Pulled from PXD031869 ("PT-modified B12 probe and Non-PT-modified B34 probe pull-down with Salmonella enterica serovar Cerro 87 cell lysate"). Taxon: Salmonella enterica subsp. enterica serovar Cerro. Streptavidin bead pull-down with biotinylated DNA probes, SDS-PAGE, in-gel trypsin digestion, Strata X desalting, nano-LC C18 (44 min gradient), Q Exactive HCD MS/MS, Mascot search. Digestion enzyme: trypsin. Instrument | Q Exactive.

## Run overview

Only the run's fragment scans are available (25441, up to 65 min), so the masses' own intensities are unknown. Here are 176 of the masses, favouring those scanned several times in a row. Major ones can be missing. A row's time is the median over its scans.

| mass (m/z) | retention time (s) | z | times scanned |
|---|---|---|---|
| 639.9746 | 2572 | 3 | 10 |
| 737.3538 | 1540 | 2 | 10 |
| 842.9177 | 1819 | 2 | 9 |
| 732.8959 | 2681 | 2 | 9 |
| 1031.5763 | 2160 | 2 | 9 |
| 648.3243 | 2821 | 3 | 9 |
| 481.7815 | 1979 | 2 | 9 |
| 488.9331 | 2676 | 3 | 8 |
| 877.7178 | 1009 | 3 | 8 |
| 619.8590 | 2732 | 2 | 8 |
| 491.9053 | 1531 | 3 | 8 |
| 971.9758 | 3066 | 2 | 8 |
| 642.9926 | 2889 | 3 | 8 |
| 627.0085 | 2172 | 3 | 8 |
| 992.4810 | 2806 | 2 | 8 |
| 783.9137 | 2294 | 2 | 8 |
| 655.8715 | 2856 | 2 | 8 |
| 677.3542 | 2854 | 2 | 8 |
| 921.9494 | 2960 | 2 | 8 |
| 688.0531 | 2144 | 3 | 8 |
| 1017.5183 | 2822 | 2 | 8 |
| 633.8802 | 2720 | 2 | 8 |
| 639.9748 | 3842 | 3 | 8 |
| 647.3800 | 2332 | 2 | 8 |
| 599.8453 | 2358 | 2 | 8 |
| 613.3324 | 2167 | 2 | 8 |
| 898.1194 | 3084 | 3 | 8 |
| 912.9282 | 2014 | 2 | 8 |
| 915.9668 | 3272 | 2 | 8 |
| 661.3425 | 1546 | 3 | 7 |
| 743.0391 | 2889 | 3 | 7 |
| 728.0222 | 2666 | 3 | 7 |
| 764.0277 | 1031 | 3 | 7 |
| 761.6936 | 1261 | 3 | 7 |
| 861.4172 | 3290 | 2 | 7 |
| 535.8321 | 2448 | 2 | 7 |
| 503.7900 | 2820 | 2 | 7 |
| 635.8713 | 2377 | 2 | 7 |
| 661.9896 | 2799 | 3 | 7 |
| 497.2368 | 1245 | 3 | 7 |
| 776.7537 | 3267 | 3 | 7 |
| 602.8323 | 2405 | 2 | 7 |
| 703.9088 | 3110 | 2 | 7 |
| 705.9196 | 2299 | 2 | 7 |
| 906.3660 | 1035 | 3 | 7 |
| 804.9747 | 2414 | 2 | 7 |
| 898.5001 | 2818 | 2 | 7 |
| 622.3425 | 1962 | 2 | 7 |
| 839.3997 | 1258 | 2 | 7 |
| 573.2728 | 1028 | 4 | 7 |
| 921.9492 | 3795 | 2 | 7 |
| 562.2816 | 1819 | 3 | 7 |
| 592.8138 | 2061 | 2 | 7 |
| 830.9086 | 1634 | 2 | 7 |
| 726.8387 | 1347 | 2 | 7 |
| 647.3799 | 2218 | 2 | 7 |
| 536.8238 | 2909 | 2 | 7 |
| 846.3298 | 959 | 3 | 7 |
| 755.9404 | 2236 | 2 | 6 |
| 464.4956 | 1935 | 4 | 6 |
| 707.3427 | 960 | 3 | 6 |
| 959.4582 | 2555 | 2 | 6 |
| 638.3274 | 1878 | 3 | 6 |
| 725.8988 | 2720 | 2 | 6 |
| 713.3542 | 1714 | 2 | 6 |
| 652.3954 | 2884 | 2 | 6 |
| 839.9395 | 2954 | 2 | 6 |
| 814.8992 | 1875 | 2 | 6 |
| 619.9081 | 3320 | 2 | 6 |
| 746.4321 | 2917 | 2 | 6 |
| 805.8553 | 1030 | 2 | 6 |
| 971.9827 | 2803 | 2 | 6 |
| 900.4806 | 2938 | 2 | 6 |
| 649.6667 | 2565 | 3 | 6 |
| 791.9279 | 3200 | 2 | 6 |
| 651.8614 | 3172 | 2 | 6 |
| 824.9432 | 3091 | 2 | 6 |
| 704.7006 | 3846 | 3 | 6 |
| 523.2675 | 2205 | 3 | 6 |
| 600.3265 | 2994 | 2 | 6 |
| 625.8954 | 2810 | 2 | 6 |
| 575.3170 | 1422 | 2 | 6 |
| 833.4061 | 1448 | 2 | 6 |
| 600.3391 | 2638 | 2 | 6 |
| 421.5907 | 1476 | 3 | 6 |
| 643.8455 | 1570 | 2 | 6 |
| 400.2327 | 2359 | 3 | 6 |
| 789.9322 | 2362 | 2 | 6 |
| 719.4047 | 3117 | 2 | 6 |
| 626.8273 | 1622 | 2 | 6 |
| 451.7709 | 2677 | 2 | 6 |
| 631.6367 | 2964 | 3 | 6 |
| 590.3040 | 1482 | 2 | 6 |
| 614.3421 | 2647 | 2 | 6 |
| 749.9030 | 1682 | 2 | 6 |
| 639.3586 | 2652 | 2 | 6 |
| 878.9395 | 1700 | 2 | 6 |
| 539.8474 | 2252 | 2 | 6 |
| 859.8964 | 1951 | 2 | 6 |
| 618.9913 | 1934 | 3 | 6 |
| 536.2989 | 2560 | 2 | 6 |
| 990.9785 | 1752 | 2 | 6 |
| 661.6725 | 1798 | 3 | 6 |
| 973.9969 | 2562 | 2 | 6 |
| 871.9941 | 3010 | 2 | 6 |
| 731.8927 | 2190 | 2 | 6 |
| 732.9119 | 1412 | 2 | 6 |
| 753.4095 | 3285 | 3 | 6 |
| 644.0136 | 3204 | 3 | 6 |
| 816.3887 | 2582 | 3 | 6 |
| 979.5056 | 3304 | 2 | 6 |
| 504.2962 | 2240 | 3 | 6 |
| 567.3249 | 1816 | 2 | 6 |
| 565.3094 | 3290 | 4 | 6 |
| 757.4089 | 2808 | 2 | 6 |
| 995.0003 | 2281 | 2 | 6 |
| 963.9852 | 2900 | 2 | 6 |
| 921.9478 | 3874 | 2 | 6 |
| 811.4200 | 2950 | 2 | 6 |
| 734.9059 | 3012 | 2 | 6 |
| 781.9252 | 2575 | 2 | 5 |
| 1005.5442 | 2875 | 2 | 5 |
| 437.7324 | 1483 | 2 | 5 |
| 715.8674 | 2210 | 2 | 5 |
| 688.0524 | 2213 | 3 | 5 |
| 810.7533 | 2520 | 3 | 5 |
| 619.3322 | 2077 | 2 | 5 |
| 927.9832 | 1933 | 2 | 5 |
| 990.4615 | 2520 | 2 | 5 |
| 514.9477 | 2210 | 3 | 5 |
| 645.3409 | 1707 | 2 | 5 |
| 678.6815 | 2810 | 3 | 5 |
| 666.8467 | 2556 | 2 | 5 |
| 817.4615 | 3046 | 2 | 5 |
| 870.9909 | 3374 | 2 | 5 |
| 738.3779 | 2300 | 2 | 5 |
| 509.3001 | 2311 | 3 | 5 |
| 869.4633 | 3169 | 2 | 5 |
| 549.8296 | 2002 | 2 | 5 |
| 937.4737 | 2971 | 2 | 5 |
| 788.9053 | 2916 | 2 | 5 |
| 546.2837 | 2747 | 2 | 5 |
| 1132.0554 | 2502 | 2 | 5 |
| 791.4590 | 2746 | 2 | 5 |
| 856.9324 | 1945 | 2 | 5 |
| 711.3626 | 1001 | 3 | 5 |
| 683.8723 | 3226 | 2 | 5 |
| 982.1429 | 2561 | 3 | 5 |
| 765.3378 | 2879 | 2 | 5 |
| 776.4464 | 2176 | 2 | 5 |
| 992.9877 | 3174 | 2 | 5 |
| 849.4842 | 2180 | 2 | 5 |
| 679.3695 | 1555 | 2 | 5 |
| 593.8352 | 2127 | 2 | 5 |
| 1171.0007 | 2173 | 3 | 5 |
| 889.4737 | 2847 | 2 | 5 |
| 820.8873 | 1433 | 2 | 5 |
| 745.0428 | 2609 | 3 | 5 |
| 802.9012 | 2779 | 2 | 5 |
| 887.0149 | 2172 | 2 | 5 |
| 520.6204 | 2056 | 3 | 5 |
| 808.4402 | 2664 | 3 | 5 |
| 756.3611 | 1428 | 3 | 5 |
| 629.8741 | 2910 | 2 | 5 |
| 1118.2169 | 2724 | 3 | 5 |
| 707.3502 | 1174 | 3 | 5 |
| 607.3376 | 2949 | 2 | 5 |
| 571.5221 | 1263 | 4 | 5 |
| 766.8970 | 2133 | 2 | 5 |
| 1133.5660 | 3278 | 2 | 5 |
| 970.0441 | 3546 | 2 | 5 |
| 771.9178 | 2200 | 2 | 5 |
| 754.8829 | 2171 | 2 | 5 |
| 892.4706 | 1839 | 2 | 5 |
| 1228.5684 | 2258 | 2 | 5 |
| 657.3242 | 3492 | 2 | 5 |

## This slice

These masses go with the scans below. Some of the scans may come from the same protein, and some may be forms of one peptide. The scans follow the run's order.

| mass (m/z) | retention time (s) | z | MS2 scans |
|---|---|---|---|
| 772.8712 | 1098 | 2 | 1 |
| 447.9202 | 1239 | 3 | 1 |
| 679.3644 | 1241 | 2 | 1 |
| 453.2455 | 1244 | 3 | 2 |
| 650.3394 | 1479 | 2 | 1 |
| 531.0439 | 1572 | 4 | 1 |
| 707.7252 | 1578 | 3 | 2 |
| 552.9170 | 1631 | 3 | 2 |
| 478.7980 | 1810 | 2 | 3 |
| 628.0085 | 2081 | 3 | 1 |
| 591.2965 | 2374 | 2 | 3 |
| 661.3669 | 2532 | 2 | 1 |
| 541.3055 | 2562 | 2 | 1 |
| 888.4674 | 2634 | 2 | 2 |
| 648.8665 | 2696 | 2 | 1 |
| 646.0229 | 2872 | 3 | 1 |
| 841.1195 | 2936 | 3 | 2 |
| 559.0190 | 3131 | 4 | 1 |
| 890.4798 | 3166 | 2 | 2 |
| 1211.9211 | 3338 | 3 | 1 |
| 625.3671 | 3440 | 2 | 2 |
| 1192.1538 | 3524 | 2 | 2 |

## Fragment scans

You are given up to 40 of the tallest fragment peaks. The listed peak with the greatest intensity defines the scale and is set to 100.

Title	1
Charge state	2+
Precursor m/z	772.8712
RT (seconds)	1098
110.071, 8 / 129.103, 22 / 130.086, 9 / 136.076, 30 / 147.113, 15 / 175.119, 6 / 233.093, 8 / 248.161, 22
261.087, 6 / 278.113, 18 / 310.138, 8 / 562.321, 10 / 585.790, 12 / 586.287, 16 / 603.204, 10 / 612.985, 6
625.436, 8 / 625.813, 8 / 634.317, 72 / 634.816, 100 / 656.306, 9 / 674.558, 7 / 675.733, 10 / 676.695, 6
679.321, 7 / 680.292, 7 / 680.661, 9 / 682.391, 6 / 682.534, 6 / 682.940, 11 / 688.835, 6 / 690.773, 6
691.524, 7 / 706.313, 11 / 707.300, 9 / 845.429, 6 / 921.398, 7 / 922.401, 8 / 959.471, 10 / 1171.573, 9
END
Annotation: y1 at 147.113, y2 at 248.161, y5 at 562.321, y8 at 845.429, y10 at 959.471, y12++ at 585.790, y13++ at 634.317, b2 at 278.113, y1-H2O at 129.103, y1-NH3 at 130.086, b2-NH3 at 261.087, immonium Y at 136.076, y12++ 13C at 586.287, y13++ 13C at 634.816
Matches: {"YNPPNGGPADTNVTK": "99%"}
Protein: Phosphoglucomutase (A6E75_05170, A0A2T9QAB5)

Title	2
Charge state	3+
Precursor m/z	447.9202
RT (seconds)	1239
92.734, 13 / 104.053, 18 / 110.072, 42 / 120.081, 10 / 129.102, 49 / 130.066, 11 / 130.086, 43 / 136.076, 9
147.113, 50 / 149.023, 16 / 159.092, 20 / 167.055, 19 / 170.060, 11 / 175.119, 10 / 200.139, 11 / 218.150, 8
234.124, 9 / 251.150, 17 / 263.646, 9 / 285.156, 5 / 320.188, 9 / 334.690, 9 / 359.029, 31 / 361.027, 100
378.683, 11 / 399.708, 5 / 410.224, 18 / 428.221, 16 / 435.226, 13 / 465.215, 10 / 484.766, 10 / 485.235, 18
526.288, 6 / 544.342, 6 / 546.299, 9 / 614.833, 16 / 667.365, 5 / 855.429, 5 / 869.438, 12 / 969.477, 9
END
Annotation: y1 at 147.113, y5 at 544.342, y9++ at 546.299, y10++ at 614.833, y10+++ at 410.224, b2 at 251.150, b5 at 667.365, b6++ at 399.708, b7 at 869.438, b7++ at 435.226, b8++ at 484.766, y1-H2O at 129.102, y1-NH3 at 130.086, internal AVN at 285.156, internal YMAV at 465.215, immonium M at 104.053, immonium H at 110.072, immonium Y at 136.076
Matches: {"LHRPYMAVNIK": "99%"}
Protein: DUF535 domain-containing protein (A6E75_13415, A0A2T9QB03)

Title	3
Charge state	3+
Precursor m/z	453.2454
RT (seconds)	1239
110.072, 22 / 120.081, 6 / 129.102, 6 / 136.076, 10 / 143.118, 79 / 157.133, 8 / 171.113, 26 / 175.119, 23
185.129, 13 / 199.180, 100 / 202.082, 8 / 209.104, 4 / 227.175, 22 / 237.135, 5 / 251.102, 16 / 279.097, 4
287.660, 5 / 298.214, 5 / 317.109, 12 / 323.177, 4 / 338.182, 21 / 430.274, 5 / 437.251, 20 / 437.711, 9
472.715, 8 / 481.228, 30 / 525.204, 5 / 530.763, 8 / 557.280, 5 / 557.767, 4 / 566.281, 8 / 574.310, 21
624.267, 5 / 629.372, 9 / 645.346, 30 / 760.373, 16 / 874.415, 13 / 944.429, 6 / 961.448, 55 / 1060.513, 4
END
Annotation: y1 at 175.119, y2 at 338.182, y3 at 437.251, y4 at 574.310, y4++ at 287.660, y5 at 645.346, y5++ at 323.177, y6 at 760.373, y7 at 874.415, y7++ at 437.711, y8 at 961.448, y8++ at 481.228, y9 at 1060.513, y9++ at 530.763, y10++ at 566.281, b2 at 227.175, b3 at 298.214, y4-NH3 at 557.280, y8-NH3 at 944.429, y8-NH3++ at 472.715, y10-NH3++ at 557.767, a2 at 199.180, internal AV-CO at 143.118, internal IA-CO at 157.133, internal AV at 171.113, internal IA at 185.129, internal SN at 202.082, internal AH at 209.104, internal HV at 237.135, internal SND at 317.109, immonium H at 110.072, immonium Y at 136.076
Matches: {"IIAVSNDAHVYR": "99%"}
Protein: DUF535 domain-containing protein (A6E75_13415, A0A2T9QB03)

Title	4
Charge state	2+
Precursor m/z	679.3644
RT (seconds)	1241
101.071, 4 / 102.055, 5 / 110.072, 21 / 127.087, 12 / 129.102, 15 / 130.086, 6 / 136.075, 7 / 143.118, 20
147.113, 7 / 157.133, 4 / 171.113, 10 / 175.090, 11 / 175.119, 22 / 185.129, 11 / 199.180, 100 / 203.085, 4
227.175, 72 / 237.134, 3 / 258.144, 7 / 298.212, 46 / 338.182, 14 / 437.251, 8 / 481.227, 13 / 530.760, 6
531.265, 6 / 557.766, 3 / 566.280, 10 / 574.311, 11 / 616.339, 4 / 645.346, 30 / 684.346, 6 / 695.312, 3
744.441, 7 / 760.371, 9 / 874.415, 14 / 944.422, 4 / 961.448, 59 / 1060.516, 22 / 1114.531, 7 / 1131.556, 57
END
Same neutral mass as scan 3, in a different charge state and at about the same time. Shared peaks include scan 3's y5, y6, y7, y8, y8++, y9, y9++ and y10++.
Annotation: y1 at 175.119, y2 at 338.182, y3 at 437.251, y4 at 574.311, y5 at 645.346, y6 at 760.371, y7 at 874.415, y8 at 961.448, y8++ at 481.227, y9 at 1060.516, y9++ at 530.760, y10 at 1131.556, y10++ at 566.280, b2 at 227.175, b3 at 298.212, y8-NH3 at 944.422, y10-NH3 at 1114.531, y10-NH3++ at 557.766, a2 at 199.180, internal AV-CO at 143.118, internal IA-CO at 157.133, internal AV at 171.113, internal IA at 185.129, internal HV at 237.134, internal AVS at 258.144, immonium H at 110.072, immonium Y at 136.075, y9++ 13C at 531.265
Matches: {"IIAVSNDAHVYR": "99%"}
Protein: DUF535 domain-containing protein (A6E75_13415, A0A2T9QB03)

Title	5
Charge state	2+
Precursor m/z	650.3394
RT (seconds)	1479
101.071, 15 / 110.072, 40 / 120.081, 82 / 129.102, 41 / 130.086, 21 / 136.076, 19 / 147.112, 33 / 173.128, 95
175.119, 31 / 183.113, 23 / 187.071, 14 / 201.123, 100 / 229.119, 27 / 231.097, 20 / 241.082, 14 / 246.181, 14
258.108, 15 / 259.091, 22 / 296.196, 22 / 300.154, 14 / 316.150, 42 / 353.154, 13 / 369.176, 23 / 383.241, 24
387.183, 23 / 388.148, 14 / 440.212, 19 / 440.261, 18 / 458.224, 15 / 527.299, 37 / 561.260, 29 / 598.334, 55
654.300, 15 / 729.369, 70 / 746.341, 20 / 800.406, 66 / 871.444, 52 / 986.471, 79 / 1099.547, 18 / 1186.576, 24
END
Annotation: y1 at 147.112, y2 at 246.181, y3 at 383.241, y4 at 440.261, y5 at 527.299, y6 at 598.334, y7 at 729.369, y8 at 800.406, y9 at 871.444, y10 at 986.471, y11 at 1099.547, y12 at 1186.576, b2 at 201.123, y1-H2O at 129.102, y1-NH3 at 130.086, b2-H2O at 183.113, b3-H2O at 296.196, a2 at 173.128, internal DA at 187.071, internal LD at 229.119, internal DAA at 258.108, internal LDA at 300.154, internal SLD at 316.150, internal ASGH at 353.154, immonium H at 110.072
Matches: {"ISLDAAMASGHVK": "99%"}
Protein: Phosphoglucomutase (A6E75_05170, A0A2T9QAB5)

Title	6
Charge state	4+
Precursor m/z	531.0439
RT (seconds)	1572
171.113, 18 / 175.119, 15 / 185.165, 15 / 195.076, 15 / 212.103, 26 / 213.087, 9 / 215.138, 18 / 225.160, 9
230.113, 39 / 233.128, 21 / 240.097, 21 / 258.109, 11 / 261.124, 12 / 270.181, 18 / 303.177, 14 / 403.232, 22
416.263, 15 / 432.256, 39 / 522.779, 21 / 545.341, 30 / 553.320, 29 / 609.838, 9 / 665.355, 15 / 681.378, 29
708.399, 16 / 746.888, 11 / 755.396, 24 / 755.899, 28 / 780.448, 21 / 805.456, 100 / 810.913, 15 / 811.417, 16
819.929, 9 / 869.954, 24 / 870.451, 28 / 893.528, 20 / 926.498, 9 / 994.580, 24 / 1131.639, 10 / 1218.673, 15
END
Annotation: y1 at 175.119, y2 at 303.177, y3 at 416.263, y4 at 553.320, y5 at 681.378, y6 at 780.448, y7 at 893.528, y8 at 994.580, y9 at 1131.639, y10 at 1218.673, y10++ at 609.838, y12++ at 755.396, y14++ at 869.954, y15++ at 926.498, b2 at 171.113, b3 at 270.181, y11-NH3++ at 665.355, y12-NH3++ at 746.888, y13-NH3++ at 810.913, y12++ 13C at 755.899, y13-NH3++ 13C at 811.417, y14++ 13C at 870.451
Matches: {"IGVITQYQSHTLVQHIQR": "99%"}
Protein: Glucose-1-phosphate adenylyltransferase (glgC, P05415)
Further peaks fit a co-eluting peptide: QEPYISLGR (2+, m/z 531.78): b2 at 258.109, y4 at 432.256, y5 at 545.341, y6 at 708.399, y7 at 805.456

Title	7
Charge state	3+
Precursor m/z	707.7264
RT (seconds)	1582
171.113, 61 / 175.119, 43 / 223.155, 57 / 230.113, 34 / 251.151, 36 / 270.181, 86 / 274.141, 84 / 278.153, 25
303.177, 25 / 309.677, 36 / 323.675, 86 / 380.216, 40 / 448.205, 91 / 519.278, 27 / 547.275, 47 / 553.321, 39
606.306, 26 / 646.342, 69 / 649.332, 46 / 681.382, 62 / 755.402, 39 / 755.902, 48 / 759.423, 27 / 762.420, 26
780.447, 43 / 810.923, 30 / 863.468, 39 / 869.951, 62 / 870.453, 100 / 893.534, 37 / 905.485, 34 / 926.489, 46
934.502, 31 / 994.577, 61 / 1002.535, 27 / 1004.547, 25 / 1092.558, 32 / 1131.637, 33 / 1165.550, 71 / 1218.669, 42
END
Same neutral mass as scan 6, in a different charge state and at about the same time. Recurring here: scan 6's y6, y7, y8, y9, y10, y12++, y14++ and y15++.
Annotation: y1 at 175.119, y2 at 303.177, y4 at 553.321, y5 at 681.382, y6 at 780.447, y7 at 893.534, y8 at 994.577, y9 at 1131.637, y10 at 1218.669, y12++ at 755.402, y14++ at 869.951, y15++ at 926.489, y17++ at 1004.547, b2 at 171.113, b3 at 270.181, y13-NH3++ at 810.923, b11-NH3++ at 606.306, internal HI-CO at 223.155, internal TQ at 230.113, internal HI at 251.151, y12++ 13C at 755.902, y14++ 13C at 870.453
Matches: {"IGVITQYQSHTLVQHIQR": "99%"}
Protein: Glucose-1-phosphate adenylyltransferase (glgC, P05415)

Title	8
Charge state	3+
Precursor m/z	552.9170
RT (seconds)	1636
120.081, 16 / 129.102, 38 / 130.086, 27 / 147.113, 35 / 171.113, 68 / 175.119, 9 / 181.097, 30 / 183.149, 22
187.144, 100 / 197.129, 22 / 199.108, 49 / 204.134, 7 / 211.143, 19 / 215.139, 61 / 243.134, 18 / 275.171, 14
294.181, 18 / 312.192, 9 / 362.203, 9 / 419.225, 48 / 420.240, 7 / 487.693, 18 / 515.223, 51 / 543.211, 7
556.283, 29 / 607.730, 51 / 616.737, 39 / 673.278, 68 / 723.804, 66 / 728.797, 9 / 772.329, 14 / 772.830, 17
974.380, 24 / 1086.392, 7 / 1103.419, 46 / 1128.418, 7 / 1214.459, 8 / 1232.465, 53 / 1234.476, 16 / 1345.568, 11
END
Annotation: no ion series assigned
Matches: no reliable match

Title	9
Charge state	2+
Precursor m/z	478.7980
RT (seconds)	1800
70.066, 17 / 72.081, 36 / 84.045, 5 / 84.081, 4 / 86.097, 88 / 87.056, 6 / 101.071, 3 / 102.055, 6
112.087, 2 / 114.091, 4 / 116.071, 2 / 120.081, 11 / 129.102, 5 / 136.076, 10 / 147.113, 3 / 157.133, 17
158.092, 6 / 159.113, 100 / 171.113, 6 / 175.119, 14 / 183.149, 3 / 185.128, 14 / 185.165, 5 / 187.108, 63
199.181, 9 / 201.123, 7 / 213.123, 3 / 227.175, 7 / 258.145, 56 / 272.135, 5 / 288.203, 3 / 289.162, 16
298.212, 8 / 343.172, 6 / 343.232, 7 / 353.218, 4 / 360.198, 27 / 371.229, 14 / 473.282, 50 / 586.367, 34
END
Annotation: y1 at 175.119, y3 at 289.162, y4 at 360.198, y5 at 473.282, y6 at 586.367, b2 at 187.108, b3 at 258.145, b4 at 371.229, y1-NH3 at 158.092, y3-NH3 at 272.135, y4-NH3 at 343.172, b4-H2O at 353.218, a2 at 159.113, a4 at 343.232, internal AL-CO at 157.133, internal VA at 171.113, internal AL at 185.128, internal LI-CO at 199.181, internal LI at 227.175, internal ALI at 298.212, immonium V at 72.081, immonium L/I at 86.097, immonium R-NH3 at 112.087
Matches: {"SVALILAGGR": "99%"}
Protein: Glucose-1-phosphate adenylyltransferase (glgC, P05415)

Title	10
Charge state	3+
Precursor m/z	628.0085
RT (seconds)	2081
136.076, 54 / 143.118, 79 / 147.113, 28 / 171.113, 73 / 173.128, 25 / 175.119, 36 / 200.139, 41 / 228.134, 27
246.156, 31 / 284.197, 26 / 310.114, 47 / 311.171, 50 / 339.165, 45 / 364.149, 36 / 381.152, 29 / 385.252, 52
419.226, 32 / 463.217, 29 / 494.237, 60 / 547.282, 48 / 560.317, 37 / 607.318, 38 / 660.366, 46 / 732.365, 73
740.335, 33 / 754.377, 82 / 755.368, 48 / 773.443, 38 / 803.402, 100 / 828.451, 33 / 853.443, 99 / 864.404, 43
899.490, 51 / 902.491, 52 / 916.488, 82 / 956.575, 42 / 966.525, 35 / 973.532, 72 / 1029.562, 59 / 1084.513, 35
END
Annotation: y1 at 147.113, y4 at 560.317, y6 at 732.365, y7 at 803.402, y8 at 916.488, y9 at 1029.562, b6 at 754.377, b7 at 853.443, b8 at 966.525, internal GDH at 310.114, internal AEY at 364.149, internal AGDH at 381.152, internal AEYV at 463.217, immonium Y at 136.076
Matches: {"YKAEYVVILAGDHIYK": "90%"}
Protein: Glucose-1-phosphate adenylyltransferase (glgC, P05415)

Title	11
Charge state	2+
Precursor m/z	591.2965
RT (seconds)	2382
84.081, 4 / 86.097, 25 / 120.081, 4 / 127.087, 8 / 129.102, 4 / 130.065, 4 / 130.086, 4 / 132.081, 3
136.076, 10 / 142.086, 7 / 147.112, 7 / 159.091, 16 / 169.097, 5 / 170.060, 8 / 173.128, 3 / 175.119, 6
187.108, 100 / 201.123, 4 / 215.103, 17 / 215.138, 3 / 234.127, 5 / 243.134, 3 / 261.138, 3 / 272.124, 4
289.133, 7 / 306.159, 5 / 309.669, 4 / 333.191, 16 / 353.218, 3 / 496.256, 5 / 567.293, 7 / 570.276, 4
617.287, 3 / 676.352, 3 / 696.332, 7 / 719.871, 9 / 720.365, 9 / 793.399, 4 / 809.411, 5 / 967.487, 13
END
Annotation: y1 at 147.112, y2 at 333.191, y3 at 496.256, y4 at 567.293, y5 at 696.332, y6 at 809.411, y8 at 967.487, b2 at 215.103, b3 at 272.124, y1-H2O at 129.102, y1-NH3 at 130.086, a2 at 187.108, internal TL at 215.138, internal LE at 243.134, immonium K-NH3 at 84.081, immonium L/I at 86.097, immonium Y at 136.076, immonium W at 159.091
Matches: {"DVGTLEAYWK": "99%"}
Protein: Glucose-1-phosphate adenylyltransferase (glgC, P05415)

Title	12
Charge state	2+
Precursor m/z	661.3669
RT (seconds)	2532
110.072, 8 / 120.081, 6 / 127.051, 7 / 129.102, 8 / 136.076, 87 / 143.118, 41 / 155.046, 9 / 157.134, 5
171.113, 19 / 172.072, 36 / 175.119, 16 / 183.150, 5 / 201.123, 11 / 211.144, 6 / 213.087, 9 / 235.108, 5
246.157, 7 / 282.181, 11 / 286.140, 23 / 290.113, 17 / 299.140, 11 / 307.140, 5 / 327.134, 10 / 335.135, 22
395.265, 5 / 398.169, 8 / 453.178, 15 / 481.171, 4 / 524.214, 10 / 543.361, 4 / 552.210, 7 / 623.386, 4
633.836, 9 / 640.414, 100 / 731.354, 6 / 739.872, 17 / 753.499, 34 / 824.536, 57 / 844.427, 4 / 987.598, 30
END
Annotation: y1 at 175.119, y2 at 246.157, y5 at 543.361, y6 at 640.414, y7 at 753.499, y8 at 824.536, y9 at 987.598, b2 at 172.072, b3 at 335.135, y6-NH3 at 623.386, b2-NH3 at 155.046, b4-NH3 at 481.171, b5-NH3 at 552.210, a3 at 307.140, internal LP-CO at 183.150, internal LP at 211.144, internal YA at 235.108, internal ALP at 282.181, internal YY-CO at 299.140, internal YY at 327.134, internal ALPL at 395.265, internal YYA at 398.169, immonium Y at 136.076
Matches: {"GNYYALPLAIAR": "99%"}
Protein: DUF535 domain-containing protein (A6E75_13415, A0A2T9QB03)

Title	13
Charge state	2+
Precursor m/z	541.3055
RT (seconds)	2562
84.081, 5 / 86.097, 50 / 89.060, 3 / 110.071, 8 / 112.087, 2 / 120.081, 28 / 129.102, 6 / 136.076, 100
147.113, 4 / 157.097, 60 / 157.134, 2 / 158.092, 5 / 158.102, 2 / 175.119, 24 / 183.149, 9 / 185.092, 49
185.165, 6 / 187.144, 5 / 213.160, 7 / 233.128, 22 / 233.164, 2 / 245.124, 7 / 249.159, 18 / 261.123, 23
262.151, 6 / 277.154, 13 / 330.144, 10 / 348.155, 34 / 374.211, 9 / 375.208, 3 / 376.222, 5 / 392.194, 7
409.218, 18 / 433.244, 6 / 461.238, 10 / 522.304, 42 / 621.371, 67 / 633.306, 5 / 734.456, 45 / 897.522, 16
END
Annotation: y1 at 175.119, y2 at 262.151, y3 at 409.218, y4 at 522.304, y5 at 621.371, y6 at 734.456, y7 at 897.522, b2 at 185.092, b3 at 348.155, b4 at 461.238, y1-NH3 at 158.092, y2-NH3 at 245.124, y3-NH3 at 392.194, b3-H2O at 330.144, a2 at 157.097, a4 at 433.244, internal LV-CO at 185.165, internal LV at 213.160, internal PY-CO at 233.128, internal YL-CO at 249.159, internal PY at 261.123, internal YL at 277.154, internal YLV at 376.222, immonium L/I at 86.097, immonium R-NH3 at 112.087, immonium F at 120.081, immonium Y at 136.076, a2 13C at 158.102
Matches: {"SPYLVLFSR": "99%"}
Protein: Winged helix-turn-helix domain-containing protein (A6E75_13190, A0A2T9Q5Z0)

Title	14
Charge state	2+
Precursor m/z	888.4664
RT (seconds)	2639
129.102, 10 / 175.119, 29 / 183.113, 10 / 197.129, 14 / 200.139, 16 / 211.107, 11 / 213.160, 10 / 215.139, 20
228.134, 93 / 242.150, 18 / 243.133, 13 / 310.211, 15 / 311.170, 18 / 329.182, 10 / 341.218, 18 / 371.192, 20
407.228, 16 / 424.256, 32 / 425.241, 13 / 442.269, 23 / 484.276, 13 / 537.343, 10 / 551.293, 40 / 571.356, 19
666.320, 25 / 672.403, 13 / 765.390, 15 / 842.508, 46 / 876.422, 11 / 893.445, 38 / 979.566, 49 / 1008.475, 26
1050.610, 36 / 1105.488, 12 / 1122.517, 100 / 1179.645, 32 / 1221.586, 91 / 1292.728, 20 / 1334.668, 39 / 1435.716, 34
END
Annotation: y1 at 175.119, y4 at 551.293, y5 at 666.320, y6 at 765.390, y7 at 893.445, y8 at 1008.475, y9 at 1122.517, y10 at 1221.586, y11 at 1334.668, y12 at 1435.716, b2 at 228.134, b3 at 341.218, b4 at 442.269, y7-NH3 at 876.422, y9-NH3 at 1105.488, b2-NH3 at 211.107, b4-H2O at 424.256, b4-NH3 at 425.241, b5-H2O at 537.343, a2 at 200.139, internal LT-H2O at 197.129, internal LV at 213.160, internal LT at 215.139, internal NLT-H2O at 311.170, internal NLT at 329.182
Matches: {"LNLTLVNDQVDQTFR": "99%"}
Protein: Phosphoglucomutase (A6E75_05170, A0A2T9QAB5)

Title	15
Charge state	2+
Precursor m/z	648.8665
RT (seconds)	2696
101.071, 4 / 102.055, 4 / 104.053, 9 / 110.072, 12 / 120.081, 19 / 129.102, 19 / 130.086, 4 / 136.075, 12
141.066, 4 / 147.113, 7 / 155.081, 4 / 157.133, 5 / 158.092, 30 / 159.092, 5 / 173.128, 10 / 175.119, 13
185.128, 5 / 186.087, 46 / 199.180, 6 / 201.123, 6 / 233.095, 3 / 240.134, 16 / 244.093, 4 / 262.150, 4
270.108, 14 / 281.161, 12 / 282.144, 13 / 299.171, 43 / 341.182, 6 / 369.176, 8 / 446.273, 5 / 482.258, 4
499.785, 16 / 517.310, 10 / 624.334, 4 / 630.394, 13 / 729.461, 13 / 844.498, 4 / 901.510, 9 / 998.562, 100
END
Annotation: y1 at 175.119, y2 at 262.150, y4 at 446.273, y5 at 517.310, y6 at 630.394, y7 at 729.461, y9 at 901.510, y10 at 998.562, y10++ at 499.785, b2 at 186.087, b3 at 299.171, b3-H2O at 281.161, b3-NH3 at 282.144, a2 at 158.092, internal PG at 155.081, internal AL-CO at 157.133, internal IS-CO at 173.128, internal AL at 185.128, internal IS at 201.123, internal PGD at 270.108, internal PGDV at 369.176, internal PGDVL at 482.258
Matches: {"NALPGDVLAAISR": "99%"}
Protein: Winged helix-turn-helix domain-containing protein (A6E75_13190, A0A2T9Q5Z0)

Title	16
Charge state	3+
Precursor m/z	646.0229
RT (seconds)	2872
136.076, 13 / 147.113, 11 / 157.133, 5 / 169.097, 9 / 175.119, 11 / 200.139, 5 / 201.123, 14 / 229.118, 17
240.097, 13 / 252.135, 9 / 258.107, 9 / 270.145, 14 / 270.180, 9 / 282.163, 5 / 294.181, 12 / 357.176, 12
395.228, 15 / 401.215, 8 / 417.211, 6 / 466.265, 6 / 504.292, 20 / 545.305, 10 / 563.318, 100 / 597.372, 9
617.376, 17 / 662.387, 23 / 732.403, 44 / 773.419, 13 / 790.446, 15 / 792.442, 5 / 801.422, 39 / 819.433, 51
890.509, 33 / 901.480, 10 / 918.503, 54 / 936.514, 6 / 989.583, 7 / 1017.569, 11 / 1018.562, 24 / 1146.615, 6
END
Annotation: y1 at 147.113, y2 at 294.181, y3 at 395.228, y4 at 466.265, y5 at 563.318, y5++ at 282.163, y6 at 662.387, y7 at 790.446, y9 at 1018.562, b4 at 504.292, b5 at 617.376, b6 at 732.403, b7 at 819.433, b8 at 918.503, b9 at 1017.569, b10 at 1146.615, y5-H2O at 545.305, b7-H2O at 801.422, b7-H2O++ at 401.215, b8-NH3 at 901.480, a8 at 890.509, a9 at 989.583, internal PA at 169.097, internal LD-CO at 201.123, internal LD at 229.118, internal EQ-H2O at 240.097, internal PAT-H2O at 252.135, internal EQ at 258.107, internal PAT at 270.145, internal VEQ at 357.176, internal PATF at 417.211, immonium Y at 136.076
Matches: {"RYALLDSVVEQVPATFK": "99%"}
Protein: DUF535 domain-containing protein (A6E75_13415, A0A2T9QB03)

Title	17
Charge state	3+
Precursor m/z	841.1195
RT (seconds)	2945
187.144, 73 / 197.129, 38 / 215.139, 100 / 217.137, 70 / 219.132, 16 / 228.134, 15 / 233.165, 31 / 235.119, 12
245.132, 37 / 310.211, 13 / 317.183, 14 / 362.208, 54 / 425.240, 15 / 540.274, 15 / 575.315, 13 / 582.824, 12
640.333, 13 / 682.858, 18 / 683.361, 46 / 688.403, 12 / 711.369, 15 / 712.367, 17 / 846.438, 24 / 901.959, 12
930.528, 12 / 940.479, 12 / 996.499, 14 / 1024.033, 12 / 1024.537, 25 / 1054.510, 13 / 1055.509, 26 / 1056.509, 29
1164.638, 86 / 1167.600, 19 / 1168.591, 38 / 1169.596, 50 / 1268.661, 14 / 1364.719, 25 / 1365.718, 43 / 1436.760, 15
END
Annotation: y5 at 575.315, y6 at 688.403, y8 at 930.528, y10 at 1164.638, y10++ at 582.824, y16++ at 846.438, y20++ at 1024.033, b2 at 215.139, b3 at 362.208, y17-NH3++ at 901.959, b2-H2O at 197.129, b15-H2O at 1436.760, a2 at 187.144, internal IGG at 228.134, internal PH at 235.119, y20++ 13C at 1024.537
Matches: {"TLFIGGLQGAANDVPHEIIQQATK": "90%"}
Protein: DUF535 domain-containing protein (A6E75_13415, A0A2T9QB03)

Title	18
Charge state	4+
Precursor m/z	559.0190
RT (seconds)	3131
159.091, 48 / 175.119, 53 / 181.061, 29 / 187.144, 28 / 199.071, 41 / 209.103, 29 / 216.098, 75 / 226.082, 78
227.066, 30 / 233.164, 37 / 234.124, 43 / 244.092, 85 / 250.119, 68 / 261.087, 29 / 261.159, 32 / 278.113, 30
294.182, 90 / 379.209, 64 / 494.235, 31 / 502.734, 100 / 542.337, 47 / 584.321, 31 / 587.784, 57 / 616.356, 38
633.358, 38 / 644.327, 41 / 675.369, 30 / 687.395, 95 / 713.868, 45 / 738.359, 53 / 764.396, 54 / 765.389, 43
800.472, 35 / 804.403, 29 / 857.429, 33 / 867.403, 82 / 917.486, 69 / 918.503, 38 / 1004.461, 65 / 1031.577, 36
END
Annotation: no ion series assigned
Matches: not identified

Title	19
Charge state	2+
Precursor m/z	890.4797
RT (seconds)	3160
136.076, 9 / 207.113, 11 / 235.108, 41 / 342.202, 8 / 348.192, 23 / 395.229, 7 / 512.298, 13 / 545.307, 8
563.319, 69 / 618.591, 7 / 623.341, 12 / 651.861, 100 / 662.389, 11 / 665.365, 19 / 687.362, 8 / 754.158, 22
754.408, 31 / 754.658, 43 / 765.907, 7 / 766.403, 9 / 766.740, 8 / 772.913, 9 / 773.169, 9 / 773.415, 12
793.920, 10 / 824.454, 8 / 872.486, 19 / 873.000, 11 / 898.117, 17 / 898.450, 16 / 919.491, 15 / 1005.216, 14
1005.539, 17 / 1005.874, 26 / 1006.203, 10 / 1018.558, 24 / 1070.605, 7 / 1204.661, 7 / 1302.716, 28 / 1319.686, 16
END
Compared with scan 16, the neutral mass is about 156.10 Da lighter. Shared peaks include that scan's y3, y5, y6 and y9. Moved by the same mass: that scan's b4 to 348.192 (b3 here).
Annotation: y3 at 395.229, y5 at 563.319, y6 at 662.389, y8 at 919.491, y9 at 1018.558, y11 at 1204.661, y12 at 1319.686, b2 at 235.108, b3 at 348.192, y5-H2O at 545.307, a2 at 207.113, internal LLD at 342.202, immonium Y at 136.076
Matches: {"YALLDSVVEQVPATFK": "99%"}
Protein: DUF535 domain-containing protein (A6E75_13415, A0A2T9QB03)

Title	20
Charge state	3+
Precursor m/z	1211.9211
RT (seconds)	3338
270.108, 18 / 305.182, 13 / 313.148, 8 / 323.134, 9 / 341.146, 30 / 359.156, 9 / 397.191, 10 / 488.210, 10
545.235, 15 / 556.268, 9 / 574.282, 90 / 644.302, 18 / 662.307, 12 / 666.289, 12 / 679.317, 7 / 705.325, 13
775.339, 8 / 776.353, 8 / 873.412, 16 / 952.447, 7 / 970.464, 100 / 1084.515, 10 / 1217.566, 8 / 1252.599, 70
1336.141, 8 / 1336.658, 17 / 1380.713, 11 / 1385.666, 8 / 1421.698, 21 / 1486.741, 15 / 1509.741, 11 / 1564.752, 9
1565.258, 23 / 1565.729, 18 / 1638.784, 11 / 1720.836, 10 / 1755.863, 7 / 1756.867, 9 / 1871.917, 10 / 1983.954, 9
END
Annotation: y3 at 305.182, y6 at 574.282, y7 at 705.325, y8 at 776.353, y9 at 873.412, y10 at 970.464, y11 at 1084.515, y13 at 1252.599, y14 at 1380.713, y15 at 1509.741, y17 at 1755.863, y19 at 1983.954, y25++ at 1336.141, y26++ at 1385.666, y28++ at 1486.741, y30++ at 1564.752, b4 at 359.156, b7 at 662.307, y6-H2O at 556.268, y10-H2O at 952.447, b3-H2O at 270.108, b4-H2O at 341.146, b5-H2O at 488.210, b6-H2O at 545.235, b7-H2O at 644.302, b8-H2O at 775.339, internal PPAM at 397.191, y30++ 13C at 1565.258, y17 13C at 1756.867
Matches: {"EASAFGVMAVDESDKIIDFVEKPANPPAMPGDASK": "99%"}
Protein: a variant or close relative of Glucose-1-phosphate adenylyltransferase (glgC, P05415)

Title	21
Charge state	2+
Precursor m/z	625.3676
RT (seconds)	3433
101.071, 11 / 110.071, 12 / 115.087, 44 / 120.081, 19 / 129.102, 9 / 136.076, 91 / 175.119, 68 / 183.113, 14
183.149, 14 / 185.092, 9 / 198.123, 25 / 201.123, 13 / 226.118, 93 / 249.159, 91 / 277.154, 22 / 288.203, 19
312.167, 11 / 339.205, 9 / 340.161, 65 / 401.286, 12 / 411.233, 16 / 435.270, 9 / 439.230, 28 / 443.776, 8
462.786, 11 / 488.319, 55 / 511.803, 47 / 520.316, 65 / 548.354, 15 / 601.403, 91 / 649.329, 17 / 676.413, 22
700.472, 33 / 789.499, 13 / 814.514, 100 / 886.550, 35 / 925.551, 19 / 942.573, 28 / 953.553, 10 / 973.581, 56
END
Annotation: y1 at 175.119, y2 at 288.203, y3 at 435.270, y4 at 548.354, y5 at 676.413, y6 at 789.499, y7 at 886.550, y7++ at 443.776, y8 at 973.581, b2 at 277.154, a2 at 249.159, internal PLQ at 339.205, immonium Q at 101.071, immonium F at 120.081, immonium Y at 136.076
Matches: {"YISPLQLFIR": "99%"}
Protein: DUF535 domain-containing protein (A6E75_13415, A0A2T9QB03)

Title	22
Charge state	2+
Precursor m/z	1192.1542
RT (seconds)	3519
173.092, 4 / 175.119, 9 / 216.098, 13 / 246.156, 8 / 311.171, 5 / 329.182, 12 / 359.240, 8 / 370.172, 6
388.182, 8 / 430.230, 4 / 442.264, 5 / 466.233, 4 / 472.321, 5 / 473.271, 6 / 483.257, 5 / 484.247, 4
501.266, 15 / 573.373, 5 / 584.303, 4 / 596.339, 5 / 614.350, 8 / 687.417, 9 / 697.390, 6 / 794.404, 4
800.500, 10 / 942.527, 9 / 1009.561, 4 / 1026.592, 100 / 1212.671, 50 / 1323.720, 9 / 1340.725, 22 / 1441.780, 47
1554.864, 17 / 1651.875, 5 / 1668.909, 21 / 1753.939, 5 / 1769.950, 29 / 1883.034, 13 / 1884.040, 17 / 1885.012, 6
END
Annotation: y1 at 175.119, y2 at 246.156, y3 at 359.240, y4 at 472.321, y5 at 573.373, y6 at 687.417, y7 at 800.500, y9 at 1026.592, y10 at 1212.671, y11 at 1340.725, y12 at 1441.780, y13 at 1554.864, y14 at 1668.909, y15 at 1769.950, y16 at 1883.034, b2 at 173.092, b4 at 388.182, b5 at 501.266, b6 at 614.350, b9 at 942.527, y9-NH3 at 1009.561, y14-NH3 at 1651.875, b4-H2O at 370.172, b5-H2O at 483.257, b6-H2O at 596.339, b7-H2O at 697.390, a5 at 473.271, internal SQ at 216.098, internal SQL-H2O at 311.171, internal SQL at 329.182, internal TSQL at 430.230, internal SQLL at 442.264, y16 13C at 1884.040
Matches: {"ATSQLLTNLTQWPELNTLLAR": "99%"}
Protein: DUF535 domain-containing protein (A6E75_13415, A0A2T9QB03)

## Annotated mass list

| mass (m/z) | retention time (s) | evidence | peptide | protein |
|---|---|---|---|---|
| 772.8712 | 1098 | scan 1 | YNPPNGGPADTNVTK | Phosphoglucomutase (A0A2T9QAB5) |
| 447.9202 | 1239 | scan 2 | LHRPYMAVNIK | DUF535 domain-containing protein (A0A2T9QB03) |
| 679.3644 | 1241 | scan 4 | IIAVSNDAHVYR | DUF535 domain-containing protein (A0A2T9QB03) |
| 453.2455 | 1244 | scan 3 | IIAVSNDAHVYR | DUF535 domain-containing protein (A0A2T9QB03) |
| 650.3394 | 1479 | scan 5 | ISLDAAMASGHVK | Phosphoglucomutase (A0A2T9QAB5) |
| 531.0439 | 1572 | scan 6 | IGVITQYQSHTLVQHIQR | glgC |
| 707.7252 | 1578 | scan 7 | IGVITQYQSHTLVQHIQR | glgC |
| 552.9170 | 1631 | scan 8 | no label | - |
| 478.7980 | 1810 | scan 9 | SVALILAGGR | glgC |
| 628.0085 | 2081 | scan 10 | YKAEYVVILAGDHIYK | glgC |
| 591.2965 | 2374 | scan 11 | DVGTLEAYWK | glgC |
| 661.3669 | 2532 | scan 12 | GNYYALPLAIAR | DUF535 domain-containing protein (A0A2T9QB03) |
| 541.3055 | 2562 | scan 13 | SPYLVLFSR | Winged helix-turn-helix domain-containing protein (A0A2T9Q5Z0) |
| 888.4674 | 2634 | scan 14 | LNLTLVNDQVDQTFR | Phosphoglucomutase (A0A2T9QAB5) |
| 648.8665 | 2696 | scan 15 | NALPGDVLAAISR | Winged helix-turn-helix domain-containing protein (A0A2T9Q5Z0) |
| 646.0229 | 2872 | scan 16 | RYALLDSVVEQVPATFK | DUF535 domain-containing protein (A0A2T9QB03) |
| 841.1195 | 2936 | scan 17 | TLFIGGLQGAANDVPHEIIQQATK | DUF535 domain-containing protein (A0A2T9QB03) |
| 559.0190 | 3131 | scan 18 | no label | - |
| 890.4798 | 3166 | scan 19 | YALLDSVVEQVPATFK | DUF535 domain-containing protein (A0A2T9QB03) |
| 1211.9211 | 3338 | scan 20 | EASAFGVMAVDESDKIIDFVEKPANPPAMPGDASK | a variant or close relative of glgC |
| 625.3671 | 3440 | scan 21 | YISPLQLFIR | DUF535 domain-containing protein (A0A2T9QB03) |
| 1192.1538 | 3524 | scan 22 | ATSQLLTNLTQWPELNTLLAR | DUF535 domain-containing protein (A0A2T9QB03) |

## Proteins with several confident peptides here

- Scans 1, 5 and 14: 3 peptides of Phosphoglucomutase (A6E75_05170, A0A2T9QAB5). These scans cover residues 157-171, 191-203 and 253-267 of its 546 residues.
- Scans 2, 3, 4, 12, 16, 17, 19, 21 and 22: 8 peptides of DUF535 domain-containing protein (A6E75_13415, A0A2T9QB03). These scans cover residues 20-29, 60-80, 88-98, 187-210, 237-248, 277-288 and 305-321 of its 322 residues.
- Scans 6, 7, 9, 10, 11 and 20: 5 peptides of Glucose-1-phosphate adenylyltransferase (glgC, P05415) or of its close relatives.
- Scans 13 and 15: 2 peptides of Winged helix-turn-helix domain-containing protein (A6E75_13190, A0A2T9Q5Z0). These scans cover residues 28-40 and 55-63 of its 410 residues.